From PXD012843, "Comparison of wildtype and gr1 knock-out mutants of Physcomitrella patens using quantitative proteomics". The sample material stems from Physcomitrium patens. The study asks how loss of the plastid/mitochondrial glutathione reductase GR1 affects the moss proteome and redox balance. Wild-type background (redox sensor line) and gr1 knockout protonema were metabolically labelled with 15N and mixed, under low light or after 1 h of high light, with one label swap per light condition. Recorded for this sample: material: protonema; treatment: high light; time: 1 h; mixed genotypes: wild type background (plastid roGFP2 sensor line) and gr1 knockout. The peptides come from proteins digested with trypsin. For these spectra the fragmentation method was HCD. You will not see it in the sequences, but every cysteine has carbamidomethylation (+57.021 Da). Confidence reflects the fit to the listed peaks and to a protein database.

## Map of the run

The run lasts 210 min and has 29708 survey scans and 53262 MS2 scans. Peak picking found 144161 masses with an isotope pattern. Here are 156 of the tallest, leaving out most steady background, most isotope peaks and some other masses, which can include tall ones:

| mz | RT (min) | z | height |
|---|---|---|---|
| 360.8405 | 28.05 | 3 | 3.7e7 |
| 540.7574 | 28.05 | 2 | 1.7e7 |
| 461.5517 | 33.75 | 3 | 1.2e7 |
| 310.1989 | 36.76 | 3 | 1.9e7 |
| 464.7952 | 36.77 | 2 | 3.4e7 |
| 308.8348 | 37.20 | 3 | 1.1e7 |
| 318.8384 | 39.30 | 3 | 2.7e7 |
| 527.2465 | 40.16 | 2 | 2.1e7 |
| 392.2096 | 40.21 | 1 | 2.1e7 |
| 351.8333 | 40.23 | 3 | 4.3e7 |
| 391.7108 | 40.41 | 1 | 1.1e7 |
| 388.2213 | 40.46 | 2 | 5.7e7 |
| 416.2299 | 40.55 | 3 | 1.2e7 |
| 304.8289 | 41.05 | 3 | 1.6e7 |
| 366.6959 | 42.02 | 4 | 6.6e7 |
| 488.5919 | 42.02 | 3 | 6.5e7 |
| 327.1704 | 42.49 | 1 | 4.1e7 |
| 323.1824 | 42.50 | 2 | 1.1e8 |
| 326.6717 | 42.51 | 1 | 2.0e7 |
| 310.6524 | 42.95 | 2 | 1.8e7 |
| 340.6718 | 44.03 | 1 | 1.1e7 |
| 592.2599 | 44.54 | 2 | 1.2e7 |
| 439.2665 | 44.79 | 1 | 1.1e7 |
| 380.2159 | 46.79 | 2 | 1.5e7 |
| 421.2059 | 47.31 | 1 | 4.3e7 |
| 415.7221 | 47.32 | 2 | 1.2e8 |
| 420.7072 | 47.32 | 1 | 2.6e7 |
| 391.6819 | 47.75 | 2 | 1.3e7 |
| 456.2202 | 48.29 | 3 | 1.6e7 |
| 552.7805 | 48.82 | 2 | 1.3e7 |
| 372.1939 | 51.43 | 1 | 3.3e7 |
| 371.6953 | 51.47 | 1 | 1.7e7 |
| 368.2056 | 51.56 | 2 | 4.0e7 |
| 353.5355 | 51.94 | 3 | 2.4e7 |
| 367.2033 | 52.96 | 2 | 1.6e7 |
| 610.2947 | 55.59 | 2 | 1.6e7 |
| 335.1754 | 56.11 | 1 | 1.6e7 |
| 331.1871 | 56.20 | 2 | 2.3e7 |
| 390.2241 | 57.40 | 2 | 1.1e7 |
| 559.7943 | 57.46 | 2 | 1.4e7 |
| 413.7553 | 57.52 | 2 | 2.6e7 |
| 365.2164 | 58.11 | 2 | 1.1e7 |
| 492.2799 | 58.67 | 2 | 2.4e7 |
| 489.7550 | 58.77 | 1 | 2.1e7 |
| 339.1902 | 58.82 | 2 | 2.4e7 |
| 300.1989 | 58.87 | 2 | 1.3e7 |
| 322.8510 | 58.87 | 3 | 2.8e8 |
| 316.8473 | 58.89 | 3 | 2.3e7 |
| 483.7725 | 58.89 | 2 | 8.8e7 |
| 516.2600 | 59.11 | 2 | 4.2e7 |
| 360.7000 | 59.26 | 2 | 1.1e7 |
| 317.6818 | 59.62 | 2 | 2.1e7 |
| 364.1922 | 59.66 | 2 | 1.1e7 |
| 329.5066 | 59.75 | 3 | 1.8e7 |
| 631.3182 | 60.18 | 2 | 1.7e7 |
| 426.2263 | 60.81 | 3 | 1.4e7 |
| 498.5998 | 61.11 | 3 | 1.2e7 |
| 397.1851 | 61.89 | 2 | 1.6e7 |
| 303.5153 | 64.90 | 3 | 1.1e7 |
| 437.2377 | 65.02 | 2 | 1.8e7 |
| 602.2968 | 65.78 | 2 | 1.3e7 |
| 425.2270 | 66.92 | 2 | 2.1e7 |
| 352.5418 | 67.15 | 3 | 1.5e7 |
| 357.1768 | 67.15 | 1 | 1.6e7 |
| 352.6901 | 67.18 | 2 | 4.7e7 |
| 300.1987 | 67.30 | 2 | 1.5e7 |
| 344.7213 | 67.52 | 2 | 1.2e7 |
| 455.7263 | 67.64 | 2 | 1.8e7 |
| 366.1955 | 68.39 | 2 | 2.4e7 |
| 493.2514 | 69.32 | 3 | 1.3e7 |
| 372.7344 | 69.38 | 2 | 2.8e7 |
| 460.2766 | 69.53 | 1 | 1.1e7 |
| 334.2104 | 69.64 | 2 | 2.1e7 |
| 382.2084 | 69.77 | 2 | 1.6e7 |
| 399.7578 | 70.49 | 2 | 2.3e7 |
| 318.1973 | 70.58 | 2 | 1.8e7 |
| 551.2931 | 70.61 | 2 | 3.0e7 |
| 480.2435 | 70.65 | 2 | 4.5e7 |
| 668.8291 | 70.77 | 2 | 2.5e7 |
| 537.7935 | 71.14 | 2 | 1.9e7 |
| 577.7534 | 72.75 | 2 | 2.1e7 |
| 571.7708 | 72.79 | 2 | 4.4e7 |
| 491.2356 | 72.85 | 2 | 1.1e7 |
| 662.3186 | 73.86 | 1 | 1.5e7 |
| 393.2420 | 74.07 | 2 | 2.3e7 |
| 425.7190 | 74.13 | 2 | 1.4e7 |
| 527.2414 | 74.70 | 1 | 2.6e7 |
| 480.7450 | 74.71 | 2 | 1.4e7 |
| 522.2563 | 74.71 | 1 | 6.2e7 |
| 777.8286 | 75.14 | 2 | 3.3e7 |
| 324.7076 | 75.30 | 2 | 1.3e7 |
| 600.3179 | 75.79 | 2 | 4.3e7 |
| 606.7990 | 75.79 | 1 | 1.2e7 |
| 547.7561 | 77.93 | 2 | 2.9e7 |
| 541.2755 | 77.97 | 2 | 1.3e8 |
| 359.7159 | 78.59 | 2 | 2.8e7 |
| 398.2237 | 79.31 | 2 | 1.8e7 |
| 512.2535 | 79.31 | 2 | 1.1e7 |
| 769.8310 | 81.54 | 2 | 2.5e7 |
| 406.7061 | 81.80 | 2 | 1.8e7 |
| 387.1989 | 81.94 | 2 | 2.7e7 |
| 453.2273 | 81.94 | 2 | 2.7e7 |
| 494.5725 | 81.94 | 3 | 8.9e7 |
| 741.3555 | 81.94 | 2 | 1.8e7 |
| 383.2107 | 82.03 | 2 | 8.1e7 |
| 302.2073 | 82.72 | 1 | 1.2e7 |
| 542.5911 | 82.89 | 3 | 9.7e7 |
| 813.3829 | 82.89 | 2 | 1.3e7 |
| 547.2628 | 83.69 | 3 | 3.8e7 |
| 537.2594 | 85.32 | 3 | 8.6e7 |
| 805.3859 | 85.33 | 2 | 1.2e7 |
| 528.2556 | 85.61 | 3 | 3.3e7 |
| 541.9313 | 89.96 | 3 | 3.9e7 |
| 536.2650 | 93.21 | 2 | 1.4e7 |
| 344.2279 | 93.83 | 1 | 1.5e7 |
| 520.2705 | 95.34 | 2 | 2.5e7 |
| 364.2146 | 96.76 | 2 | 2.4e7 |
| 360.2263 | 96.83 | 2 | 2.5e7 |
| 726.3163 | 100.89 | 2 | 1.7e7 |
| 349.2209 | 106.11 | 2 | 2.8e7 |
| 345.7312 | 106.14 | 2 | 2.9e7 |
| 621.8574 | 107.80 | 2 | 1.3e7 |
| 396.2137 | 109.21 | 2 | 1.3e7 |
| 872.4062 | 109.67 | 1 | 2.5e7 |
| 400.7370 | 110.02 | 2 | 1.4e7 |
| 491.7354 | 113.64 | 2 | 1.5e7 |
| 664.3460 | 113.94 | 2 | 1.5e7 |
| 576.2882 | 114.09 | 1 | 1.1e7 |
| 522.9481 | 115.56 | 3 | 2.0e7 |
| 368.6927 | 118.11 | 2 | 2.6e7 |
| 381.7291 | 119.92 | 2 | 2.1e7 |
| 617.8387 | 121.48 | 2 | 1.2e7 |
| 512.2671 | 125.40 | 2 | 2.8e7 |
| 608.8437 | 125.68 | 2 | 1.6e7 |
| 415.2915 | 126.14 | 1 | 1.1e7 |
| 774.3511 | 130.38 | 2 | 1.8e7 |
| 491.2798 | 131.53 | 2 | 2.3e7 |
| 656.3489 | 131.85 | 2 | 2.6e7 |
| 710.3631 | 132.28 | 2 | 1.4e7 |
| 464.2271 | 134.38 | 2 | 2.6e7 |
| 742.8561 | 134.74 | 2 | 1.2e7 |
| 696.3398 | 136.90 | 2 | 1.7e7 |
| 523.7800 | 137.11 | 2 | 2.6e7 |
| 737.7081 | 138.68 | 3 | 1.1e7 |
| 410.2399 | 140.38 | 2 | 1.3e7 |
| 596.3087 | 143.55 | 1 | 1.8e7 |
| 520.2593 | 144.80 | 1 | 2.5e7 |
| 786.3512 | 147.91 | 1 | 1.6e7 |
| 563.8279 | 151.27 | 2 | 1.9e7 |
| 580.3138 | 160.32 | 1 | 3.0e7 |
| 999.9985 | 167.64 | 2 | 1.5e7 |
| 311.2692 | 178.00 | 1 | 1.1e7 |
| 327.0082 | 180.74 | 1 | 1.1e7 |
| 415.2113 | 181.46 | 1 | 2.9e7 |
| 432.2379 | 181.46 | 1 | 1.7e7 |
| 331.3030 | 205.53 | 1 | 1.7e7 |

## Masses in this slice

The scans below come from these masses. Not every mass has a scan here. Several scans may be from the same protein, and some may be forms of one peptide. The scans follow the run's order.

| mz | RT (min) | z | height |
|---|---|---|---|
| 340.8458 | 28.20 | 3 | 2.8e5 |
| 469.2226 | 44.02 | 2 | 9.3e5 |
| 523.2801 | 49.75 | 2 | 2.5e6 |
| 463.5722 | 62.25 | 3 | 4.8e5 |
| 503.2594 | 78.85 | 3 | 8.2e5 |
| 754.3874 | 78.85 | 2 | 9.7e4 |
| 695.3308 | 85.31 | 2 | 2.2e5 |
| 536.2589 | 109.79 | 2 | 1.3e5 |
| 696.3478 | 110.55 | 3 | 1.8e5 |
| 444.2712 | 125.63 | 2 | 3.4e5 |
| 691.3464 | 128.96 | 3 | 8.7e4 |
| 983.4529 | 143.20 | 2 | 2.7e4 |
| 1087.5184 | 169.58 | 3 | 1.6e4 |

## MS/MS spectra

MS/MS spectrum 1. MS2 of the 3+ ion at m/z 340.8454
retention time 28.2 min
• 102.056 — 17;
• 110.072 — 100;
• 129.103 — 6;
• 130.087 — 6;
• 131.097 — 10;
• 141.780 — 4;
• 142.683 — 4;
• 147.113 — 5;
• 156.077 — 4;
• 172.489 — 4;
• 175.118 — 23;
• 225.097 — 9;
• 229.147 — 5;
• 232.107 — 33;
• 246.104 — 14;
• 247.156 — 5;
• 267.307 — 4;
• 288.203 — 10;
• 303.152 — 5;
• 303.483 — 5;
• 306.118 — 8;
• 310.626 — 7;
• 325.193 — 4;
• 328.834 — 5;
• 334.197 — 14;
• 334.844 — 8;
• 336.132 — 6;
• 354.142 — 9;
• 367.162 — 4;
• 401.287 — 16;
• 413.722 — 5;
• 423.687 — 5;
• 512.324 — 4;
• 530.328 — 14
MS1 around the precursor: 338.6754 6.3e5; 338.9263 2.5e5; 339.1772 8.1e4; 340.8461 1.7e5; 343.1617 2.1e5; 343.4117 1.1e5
Proposed peptides: {"HSEHELLR": 0.99}
Marked peaks:
| m/z | ion |
|---|---|
| 175.12 | y1 |
| 288.20 | y2 |
| 401.29 | y3 |
| 530.33 | y4 |
| 334.20 | y5^2 |
| 225.10 | b2 |
| 354.14 | b3 |
| 246.10 | b4^2 |
| 310.63 | b5^2 |
| 367.16 | b6^2 |
| 512.32 | y4-H2O |
| 325.19 | y5-H2O^2 |
| 336.13 | b3-H2O |
| 334.84 | precursor-H2O^3 |
| 102.06 | Imm-E |
| 110.07 | Imm-H |

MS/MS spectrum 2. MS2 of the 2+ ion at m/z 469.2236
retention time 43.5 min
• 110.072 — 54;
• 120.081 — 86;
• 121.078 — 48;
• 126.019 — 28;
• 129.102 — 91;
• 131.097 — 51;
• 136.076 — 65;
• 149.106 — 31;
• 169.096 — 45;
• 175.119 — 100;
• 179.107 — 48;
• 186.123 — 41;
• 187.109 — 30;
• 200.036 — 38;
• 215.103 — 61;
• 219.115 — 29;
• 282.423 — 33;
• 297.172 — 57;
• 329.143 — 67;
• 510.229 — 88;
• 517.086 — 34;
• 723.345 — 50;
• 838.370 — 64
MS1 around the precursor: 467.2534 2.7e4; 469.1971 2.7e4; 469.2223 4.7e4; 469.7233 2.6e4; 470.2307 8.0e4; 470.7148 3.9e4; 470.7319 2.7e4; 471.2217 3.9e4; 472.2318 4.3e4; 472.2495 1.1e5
Proposed peptides: {"VDNVYGDR": 0.99}
Marked peaks:
| m/z | ion |
|---|---|
| 175.12 | y1 |
| 510.23 | y4 |
| 723.35 | y6 |
| 838.37 | y7 |
| 215.10 | b2 |
| 329.14 | b3 |
| 187.11 | a2 |
| 136.08 | Imm-Y |

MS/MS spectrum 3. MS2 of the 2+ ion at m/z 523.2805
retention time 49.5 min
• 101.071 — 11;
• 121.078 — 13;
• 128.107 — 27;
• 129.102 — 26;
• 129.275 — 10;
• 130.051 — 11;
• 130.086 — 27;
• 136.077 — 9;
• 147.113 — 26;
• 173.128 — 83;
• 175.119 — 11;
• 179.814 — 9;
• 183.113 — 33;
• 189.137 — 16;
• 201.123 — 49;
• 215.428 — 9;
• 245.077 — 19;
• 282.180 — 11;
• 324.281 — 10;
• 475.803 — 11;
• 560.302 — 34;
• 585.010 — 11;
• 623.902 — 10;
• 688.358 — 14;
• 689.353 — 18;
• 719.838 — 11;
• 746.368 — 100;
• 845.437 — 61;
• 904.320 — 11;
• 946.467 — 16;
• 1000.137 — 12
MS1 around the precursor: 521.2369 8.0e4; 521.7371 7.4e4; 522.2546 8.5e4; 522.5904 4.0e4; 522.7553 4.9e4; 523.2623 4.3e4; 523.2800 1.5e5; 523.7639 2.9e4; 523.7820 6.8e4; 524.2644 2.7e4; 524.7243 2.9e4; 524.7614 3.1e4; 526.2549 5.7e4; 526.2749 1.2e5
Proposed peptides: {"VTVGEGQVEK": 0.99}
Marked peaks:
| m/z | ion |
|---|---|
| 147.11 | y1 |
| 560.30 | y5 |
| 689.35 | y6 |
| 746.37 | y7 |
| 845.44 | y8 |
| 201.12 | b2 |
| 129.10 | y1-H2O |
| 130.09 | y1-NH3 |
| 183.11 | b2-H2O |
| 282.18 | b3-H2O |
| 173.13 | a2 |
| 101.07 | Imm-Q |

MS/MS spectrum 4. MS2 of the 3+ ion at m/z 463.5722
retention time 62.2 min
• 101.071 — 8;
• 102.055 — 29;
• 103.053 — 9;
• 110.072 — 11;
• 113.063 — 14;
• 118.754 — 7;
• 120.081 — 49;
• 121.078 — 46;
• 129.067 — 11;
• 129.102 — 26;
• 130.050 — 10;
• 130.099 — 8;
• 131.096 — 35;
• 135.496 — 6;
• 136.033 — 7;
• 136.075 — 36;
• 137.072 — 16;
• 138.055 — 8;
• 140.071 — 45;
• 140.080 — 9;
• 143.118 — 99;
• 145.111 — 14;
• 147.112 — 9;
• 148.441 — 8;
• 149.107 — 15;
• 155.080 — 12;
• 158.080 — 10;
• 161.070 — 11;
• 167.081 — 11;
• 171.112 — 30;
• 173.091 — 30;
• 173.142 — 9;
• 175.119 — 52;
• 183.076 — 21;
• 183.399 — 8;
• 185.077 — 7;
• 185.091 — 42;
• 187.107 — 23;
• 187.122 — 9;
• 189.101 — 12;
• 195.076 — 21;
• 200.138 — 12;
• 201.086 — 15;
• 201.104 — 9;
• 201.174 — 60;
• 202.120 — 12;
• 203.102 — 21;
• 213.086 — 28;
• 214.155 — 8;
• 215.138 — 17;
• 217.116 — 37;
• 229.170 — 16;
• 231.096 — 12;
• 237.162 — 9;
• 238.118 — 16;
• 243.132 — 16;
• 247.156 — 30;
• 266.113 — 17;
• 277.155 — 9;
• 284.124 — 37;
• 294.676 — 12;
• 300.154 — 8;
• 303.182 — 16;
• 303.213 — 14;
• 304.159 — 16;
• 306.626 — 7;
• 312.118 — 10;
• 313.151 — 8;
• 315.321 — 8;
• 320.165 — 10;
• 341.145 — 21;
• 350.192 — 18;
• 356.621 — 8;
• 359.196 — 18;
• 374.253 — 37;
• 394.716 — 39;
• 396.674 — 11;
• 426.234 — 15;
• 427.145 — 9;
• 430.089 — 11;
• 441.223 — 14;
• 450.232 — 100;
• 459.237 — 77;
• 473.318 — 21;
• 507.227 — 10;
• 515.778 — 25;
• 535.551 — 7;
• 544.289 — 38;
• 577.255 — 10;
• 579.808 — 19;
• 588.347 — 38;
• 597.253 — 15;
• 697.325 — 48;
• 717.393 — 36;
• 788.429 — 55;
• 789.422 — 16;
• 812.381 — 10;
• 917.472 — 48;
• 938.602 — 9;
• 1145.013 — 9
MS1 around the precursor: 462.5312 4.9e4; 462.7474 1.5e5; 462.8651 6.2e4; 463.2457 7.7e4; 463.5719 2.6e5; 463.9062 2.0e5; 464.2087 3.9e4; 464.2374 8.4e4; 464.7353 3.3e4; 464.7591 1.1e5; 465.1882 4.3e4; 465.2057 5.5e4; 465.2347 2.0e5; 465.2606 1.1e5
Proposed peptides: {"ETAGIEAEDVAKR": 0.99}
Marked peaks:
| m/z | ion |
|---|---|
| 175.12 | y1 |
| 303.21 | y2 |
| 374.25 | y3 |
| 473.32 | y4 |
| 237.16 | y4^2 |
| 588.35 | y5 |
| 294.68 | y5^2 |
| 717.39 | y6 |
| 359.20 | y6^2 |
| 788.43 | y7 |
| 394.72 | y7^2 |
| 917.47 | y8 |
| 459.24 | y8^2 |
| 515.78 | y9^2 |
| 544.29 | y10^2 |
| 579.81 | y11^2 |
| 231.10 | b2 |
| 350.19 | y6-H2O^2 |
| 450.23 | y8-H2O^2 |
| 213.09 | b2-H2O |
| 284.12 | b3-H2O |
| 341.15 | b4-H2O |
| 102.06 | a1 |
| 203.10 | a2 |
| 300.15 | internal GIE |

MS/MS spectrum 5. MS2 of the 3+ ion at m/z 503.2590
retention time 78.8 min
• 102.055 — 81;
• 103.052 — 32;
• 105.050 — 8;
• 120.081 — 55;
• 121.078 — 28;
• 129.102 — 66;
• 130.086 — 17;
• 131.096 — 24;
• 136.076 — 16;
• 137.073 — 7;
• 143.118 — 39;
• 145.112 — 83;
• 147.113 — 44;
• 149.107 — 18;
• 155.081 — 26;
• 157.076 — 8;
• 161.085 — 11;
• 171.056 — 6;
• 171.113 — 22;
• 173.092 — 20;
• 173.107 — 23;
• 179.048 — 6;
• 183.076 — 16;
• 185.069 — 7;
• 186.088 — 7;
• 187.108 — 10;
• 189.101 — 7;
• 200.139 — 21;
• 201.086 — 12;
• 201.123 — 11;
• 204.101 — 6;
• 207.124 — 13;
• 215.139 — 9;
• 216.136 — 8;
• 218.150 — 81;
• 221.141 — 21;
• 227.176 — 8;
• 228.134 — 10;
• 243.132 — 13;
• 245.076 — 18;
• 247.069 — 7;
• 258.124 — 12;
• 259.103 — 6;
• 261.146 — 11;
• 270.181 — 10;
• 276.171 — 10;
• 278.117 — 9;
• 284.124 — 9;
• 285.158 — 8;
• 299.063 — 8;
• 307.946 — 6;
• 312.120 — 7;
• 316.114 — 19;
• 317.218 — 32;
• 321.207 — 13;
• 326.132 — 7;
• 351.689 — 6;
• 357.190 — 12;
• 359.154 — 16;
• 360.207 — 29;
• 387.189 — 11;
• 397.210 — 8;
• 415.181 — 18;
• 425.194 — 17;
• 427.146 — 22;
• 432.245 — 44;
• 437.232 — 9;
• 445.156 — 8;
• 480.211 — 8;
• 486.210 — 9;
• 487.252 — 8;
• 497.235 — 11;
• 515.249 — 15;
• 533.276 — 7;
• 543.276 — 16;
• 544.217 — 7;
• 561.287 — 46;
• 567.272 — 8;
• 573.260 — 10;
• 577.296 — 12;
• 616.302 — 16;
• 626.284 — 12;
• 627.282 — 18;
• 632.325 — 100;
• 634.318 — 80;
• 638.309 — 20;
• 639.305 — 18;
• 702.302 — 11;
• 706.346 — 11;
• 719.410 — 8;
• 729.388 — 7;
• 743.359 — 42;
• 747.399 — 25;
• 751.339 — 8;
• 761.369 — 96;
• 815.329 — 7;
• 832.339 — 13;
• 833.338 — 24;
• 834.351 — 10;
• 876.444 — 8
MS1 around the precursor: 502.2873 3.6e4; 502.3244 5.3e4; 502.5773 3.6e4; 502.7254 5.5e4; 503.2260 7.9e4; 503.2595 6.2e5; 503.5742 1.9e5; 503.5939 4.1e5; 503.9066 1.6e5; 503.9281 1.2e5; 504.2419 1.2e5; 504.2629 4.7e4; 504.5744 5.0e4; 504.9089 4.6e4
Proposed peptides: {"FKETAGIEAEDVAK": 0.99}
Marked peaks:
| m/z | ion |
|---|---|
| 147.11 | y1 |
| 218.15 | y2 |
| 317.22 | y3 |
| 432.25 | y4 |
| 561.29 | y5 |
| 632.33 | y6 |
| 761.37 | y7 |
| 276.17 | b2 |
| 577.30 | b5 |
| 634.32 | b6 |
| 747.40 | b7 |
| 876.44 | b8 |
| 129.10 | y1-H2O |
| 130.09 | y1-NH3 |
| 200.14 | y2-H2O |
| 201.12 | y2-NH3 |
| 543.28 | y5-H2O |
| 743.36 | y7-H2O |
| 616.30 | b6-H2O |
| 729.39 | b7-H2O |
| 719.41 | a7 |
| 316.11 | internal AED |
| 359.15 | internal ETAG |
| 415.18 | internal AEDV |
| 445.16 | internal EAED |
| 102.06 | Imm-E |
| 120.08 | Imm-F |

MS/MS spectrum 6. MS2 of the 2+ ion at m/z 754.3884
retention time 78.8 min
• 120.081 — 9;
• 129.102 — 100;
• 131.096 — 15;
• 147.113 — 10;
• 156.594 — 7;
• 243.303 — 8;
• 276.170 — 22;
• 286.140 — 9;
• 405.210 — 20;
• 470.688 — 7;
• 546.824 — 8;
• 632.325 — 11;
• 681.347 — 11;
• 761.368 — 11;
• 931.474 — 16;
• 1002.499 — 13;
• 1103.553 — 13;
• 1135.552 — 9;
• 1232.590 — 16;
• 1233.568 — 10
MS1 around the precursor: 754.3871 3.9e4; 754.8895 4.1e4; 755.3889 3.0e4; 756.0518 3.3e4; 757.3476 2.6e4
Same neutral mass as scan 5, in a different charge state and at about the same time. Shared peaks include scan 5's b2, y1, y6 and y7.
Proposed peptides: {"FKETAGIEAEDVAK": 0.99}
Marked peaks:
| m/z | ion |
|---|---|
| 147.11 | y1 |
| 632.33 | y6 |
| 761.37 | y7 |
| 931.47 | y9 |
| 1002.50 | y10 |
| 1103.55 | y11 |
| 1232.59 | y12 |
| 276.17 | b2 |
| 405.21 | b3 |
| 129.10 | y1-H2O |
| 286.14 | internal DVA |
| 120.08 | Imm-F |

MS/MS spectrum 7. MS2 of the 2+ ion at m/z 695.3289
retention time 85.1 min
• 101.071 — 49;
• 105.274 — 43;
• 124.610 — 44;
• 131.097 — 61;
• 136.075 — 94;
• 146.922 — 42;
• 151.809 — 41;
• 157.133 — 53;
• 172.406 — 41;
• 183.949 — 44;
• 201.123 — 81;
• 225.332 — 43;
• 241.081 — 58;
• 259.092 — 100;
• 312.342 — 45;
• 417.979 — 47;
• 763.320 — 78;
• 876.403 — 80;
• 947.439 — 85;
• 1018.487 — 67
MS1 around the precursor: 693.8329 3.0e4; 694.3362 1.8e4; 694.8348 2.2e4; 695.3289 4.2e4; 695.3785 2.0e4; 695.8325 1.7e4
Proposed peptides: {"EEIAAIEN[+0.9840]GEASR": 0.75}
Marked peaks:
| m/z | ion |
|---|---|
| 763.32 | y7 |
| 876.40 | y8 |
| 947.44 | y9 |
| 259.09 | b2 |
| 241.08 | b2-H2O |

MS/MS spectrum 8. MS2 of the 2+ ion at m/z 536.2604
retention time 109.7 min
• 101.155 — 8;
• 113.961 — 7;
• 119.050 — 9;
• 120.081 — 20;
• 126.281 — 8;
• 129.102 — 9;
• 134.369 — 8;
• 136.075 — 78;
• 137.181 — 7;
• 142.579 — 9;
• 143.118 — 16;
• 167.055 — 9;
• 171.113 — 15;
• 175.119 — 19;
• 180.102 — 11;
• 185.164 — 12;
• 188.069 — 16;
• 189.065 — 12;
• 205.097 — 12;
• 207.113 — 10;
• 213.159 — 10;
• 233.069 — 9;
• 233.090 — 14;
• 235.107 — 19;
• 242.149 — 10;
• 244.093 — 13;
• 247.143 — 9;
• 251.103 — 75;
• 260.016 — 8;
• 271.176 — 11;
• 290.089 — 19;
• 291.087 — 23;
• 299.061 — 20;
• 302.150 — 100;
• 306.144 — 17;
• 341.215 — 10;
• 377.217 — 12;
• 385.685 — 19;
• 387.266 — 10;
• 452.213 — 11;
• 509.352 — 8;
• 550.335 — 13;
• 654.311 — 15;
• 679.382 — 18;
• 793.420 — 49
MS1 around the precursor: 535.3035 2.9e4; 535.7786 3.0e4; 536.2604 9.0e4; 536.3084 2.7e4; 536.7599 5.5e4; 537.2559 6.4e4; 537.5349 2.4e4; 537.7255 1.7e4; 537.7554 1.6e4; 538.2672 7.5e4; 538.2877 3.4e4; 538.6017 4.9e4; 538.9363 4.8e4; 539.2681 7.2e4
Proposed peptides: {"DYNEYVLR": 0.99}
Marked peaks:
| m/z | ion |
|---|---|
| 175.12 | y1 |
| 387.27 | y3 |
| 550.34 | y4 |
| 679.38 | y5 |
| 793.42 | y6 |
| 271.18 | y2-NH3 |
| 251.10 | a2 |
| 136.08 | Imm-Y |

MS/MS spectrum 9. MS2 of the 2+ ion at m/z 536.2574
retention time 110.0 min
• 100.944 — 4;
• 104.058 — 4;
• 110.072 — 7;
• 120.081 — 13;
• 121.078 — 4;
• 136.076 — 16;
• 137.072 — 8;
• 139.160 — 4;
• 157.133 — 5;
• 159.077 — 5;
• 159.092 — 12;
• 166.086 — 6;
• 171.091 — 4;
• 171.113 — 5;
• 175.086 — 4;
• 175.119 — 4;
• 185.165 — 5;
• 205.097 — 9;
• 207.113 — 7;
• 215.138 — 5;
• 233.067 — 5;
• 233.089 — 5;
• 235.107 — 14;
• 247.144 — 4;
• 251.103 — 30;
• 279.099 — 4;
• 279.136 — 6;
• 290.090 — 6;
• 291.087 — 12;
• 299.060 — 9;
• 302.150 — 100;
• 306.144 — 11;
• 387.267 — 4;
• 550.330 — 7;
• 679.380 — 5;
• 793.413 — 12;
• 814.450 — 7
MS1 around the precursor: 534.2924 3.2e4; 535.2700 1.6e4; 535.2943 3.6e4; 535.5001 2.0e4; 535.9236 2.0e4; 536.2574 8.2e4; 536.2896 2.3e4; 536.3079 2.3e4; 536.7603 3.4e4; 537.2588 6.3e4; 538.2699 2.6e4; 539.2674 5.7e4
Same precursor as scan 8 and at about the same time. The peaks in common include scan 8's y1, y3, y4, y5 and y6.
Proposed peptides: {"DYNEYVLR": 0.99}
Marked peaks:
| m/z | ion |
|---|---|
| 175.12 | y1 |
| 387.27 | y3 |
| 550.33 | y4 |
| 679.38 | y5 |
| 793.41 | y6 |
| 279.10 | b2 |
| 251.10 | a2 |
| 136.08 | Imm-Y |

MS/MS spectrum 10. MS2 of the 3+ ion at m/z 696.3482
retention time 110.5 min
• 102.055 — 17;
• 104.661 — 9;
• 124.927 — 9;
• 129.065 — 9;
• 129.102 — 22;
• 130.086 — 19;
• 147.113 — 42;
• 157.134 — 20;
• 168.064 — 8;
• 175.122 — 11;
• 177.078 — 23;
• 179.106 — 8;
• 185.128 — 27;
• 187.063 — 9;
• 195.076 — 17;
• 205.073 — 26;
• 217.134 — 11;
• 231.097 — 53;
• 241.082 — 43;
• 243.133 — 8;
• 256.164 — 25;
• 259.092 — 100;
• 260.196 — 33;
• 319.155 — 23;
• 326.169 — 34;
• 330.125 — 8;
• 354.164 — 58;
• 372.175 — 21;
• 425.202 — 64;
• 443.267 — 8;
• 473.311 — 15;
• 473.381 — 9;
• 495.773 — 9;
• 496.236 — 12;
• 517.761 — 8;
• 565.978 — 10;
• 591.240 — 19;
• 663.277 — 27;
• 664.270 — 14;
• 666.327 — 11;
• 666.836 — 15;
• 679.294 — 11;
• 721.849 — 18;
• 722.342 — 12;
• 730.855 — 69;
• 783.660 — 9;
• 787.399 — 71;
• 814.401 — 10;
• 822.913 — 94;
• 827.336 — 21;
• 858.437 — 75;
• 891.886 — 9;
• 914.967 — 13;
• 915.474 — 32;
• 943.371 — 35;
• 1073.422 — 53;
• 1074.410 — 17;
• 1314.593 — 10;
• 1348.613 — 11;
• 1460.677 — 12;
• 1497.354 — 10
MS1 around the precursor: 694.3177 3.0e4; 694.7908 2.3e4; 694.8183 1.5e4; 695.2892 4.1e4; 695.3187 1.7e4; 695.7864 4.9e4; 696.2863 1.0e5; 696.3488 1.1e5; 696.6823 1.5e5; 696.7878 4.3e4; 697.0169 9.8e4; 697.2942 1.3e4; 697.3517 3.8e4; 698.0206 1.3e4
Proposed peptides: {"EEIAAIENGEASREDNVLK": 0.99}
Marked peaks:
| m/z | ion |
|---|---|
| 147.11 | y1 |
| 260.20 | y2 |
| 473.31 | y4 |
| 666.33 | y12^2 |
| 1460.68 | y13 |
| 730.86 | y13^2 |
| 787.40 | y14^2 |
| 822.91 | y15^2 |
| 858.44 | y16^2 |
| 914.97 | y17^2 |
| 259.09 | b2 |
| 372.18 | b3 |
| 129.10 | y1-H2O |
| 130.09 | y1-NH3 |
| 721.85 | y13-H2O^2 |
| 722.34 | y13-NH3^2 |
| 814.40 | y15-NH3^2 |
| 241.08 | b2-H2O |
| 354.16 | b3-H2O |
| 425.20 | b4-H2O |
| 496.24 | b5-H2O |
| 102.06 | a1 |
| 231.10 | a2 |
| 157.13 | internal IA-CO |
| 185.13 | internal IA |
| 243.13 | internal EI |
| 256.16 | internal IAA |

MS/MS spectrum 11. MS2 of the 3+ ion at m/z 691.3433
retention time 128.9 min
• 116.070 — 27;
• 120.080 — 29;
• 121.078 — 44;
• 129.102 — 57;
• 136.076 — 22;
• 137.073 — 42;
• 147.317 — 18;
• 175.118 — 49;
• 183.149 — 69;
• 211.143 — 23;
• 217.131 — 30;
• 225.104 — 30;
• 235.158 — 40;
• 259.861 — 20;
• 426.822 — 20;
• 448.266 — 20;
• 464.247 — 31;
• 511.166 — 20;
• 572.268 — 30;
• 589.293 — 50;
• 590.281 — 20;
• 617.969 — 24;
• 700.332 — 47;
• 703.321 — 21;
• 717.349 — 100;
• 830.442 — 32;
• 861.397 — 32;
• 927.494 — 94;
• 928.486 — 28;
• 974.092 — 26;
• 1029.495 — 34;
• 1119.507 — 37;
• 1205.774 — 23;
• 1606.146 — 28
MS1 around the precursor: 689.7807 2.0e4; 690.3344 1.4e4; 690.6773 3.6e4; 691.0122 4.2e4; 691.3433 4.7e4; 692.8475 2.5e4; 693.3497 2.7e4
Proposed peptides: {"LDKPYEDPANPIQGLEDR picked at isotope +2": 0.85}
Marked peaks:
| m/z | ion |
|---|---|
| 175.12 | y1 |
| 589.29 | y5 |
| 717.35 | y6 |
| 830.44 | y7 |
| 927.49 | y8 |
| 464.25 | y8^2 |
| 861.40 | b7 |
| 1029.50 | b9 |
| 572.27 | b10^2 |
| 700.33 | y6-NH3 |
| 183.15 | internal PI-CO |
| 211.14 | internal PI |
| 136.08 | Imm-Y |

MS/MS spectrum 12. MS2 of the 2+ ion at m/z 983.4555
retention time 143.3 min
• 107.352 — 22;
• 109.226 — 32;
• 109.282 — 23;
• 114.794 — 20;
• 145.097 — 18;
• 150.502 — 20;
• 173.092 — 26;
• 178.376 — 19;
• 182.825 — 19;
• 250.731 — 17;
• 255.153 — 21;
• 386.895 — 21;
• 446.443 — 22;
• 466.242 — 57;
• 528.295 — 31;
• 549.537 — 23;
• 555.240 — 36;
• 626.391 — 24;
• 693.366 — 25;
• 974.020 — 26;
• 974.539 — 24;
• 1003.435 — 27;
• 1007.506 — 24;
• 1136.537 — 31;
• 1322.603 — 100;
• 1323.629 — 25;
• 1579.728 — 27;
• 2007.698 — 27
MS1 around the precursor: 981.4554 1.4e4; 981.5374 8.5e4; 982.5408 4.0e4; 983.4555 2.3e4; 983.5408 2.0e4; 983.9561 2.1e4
Proposed peptides: {"ATVDDAAGEEWQGAVGSFR": 0.90}
Marked peaks:
| m/z | ion |
|---|---|
| 466.24 | y4 |
| 693.37 | y7 |
| 1007.51 | y9 |
| 1136.54 | y10 |
| 1322.60 | y12 |
| 1579.73 | y15 |
| 173.09 | b2 |
| 555.24 | b6-H2O |
| 145.10 | a2 |

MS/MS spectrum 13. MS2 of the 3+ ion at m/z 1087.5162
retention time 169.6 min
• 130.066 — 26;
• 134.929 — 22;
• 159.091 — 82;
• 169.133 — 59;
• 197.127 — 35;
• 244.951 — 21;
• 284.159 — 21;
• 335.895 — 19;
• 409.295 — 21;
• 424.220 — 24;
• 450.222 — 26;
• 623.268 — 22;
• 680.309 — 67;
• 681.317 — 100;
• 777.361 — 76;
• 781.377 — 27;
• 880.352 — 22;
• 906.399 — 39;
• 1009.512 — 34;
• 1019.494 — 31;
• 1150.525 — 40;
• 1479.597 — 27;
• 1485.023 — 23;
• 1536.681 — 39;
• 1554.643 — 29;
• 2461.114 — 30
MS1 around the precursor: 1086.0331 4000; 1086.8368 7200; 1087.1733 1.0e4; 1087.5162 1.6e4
Proposed peptides: {"LMDYGYHAPTMSWPVSGTLMIEPTESESK picked at isotope +3": 0.90}
Marked peaks:
| m/z | ion |
|---|---|
| 450.22 | y4 |
| 680.31 | y6 |
| 777.36 | y7 |
| 906.40 | y8 |
| 1019.49 | y9 |
| 1150.53 | y10 |
| 880.35 | b7 |
| 284.16 | internal PVS |
| 159.09 | Imm-W |
| 681.32 | y6 M+1 |

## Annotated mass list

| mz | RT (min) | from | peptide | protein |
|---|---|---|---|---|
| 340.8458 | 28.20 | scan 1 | HSEHELLR | Glycine cleavage system P protein (A9RLL8) |
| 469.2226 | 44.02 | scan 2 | VDNVYGDR | Glycine cleavage system P protein (A9RLL8) |
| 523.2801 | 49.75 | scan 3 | VTVGEGQVEK | Glycine cleavage system P protein (A9RLL8) |
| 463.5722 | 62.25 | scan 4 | ETAGIEAEDVAKR | Glycine cleavage system P protein (A9RLL8) |
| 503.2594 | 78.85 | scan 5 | FKETAGIEAEDVAK | Glycine cleavage system P protein (A9RLL8) |
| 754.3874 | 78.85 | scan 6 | FKETAGIEAEDVAK | Glycine cleavage system P protein (A9RLL8) |
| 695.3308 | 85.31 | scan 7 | EEIAAIEN[+0.9840]GEASR (uncertain) | Glycine cleavage system P protein (A9RLL8), if the peptide is right |
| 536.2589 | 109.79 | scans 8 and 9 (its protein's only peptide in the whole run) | DYNEYVLR | choline-phosphate cytidylyltransferase (A0A2K1JC87) (rests on one peptide) |
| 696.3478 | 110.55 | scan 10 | EEIAAIENGEASREDNVLK | Glycine cleavage system P protein (A9RLL8) |
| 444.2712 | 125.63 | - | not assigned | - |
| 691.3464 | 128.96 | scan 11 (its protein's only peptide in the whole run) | LDKPYEDPANPIQGLEDR picked at isotope +2 | glucose-6-phosphate 1-epimerase (A9RQG4) (rests on one peptide) |
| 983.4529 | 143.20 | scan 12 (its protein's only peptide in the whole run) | ATVDDAAGEEWQGAVGSFR | FAD-binding FR-type domain-containing protein (A0A2K1IUL2) (rests on one peptide) |
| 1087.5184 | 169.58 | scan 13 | LMDYGYHAPTMSWPVSGTLMIEPTESESK picked at isotope +3 | Glycine cleavage system P protein (A9RLL8) |

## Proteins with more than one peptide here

- Scans 1, 2, 3, 4, 5, 6, 10 and 13: 7 peptides of Glycine cleavage system P protein (LOC112293875, A9RLL8). These scans cover residues 459-468, 549-556, 893-936, 951-969 and 1011-1018 of its 1038 residues. Scan 7 may belong here too.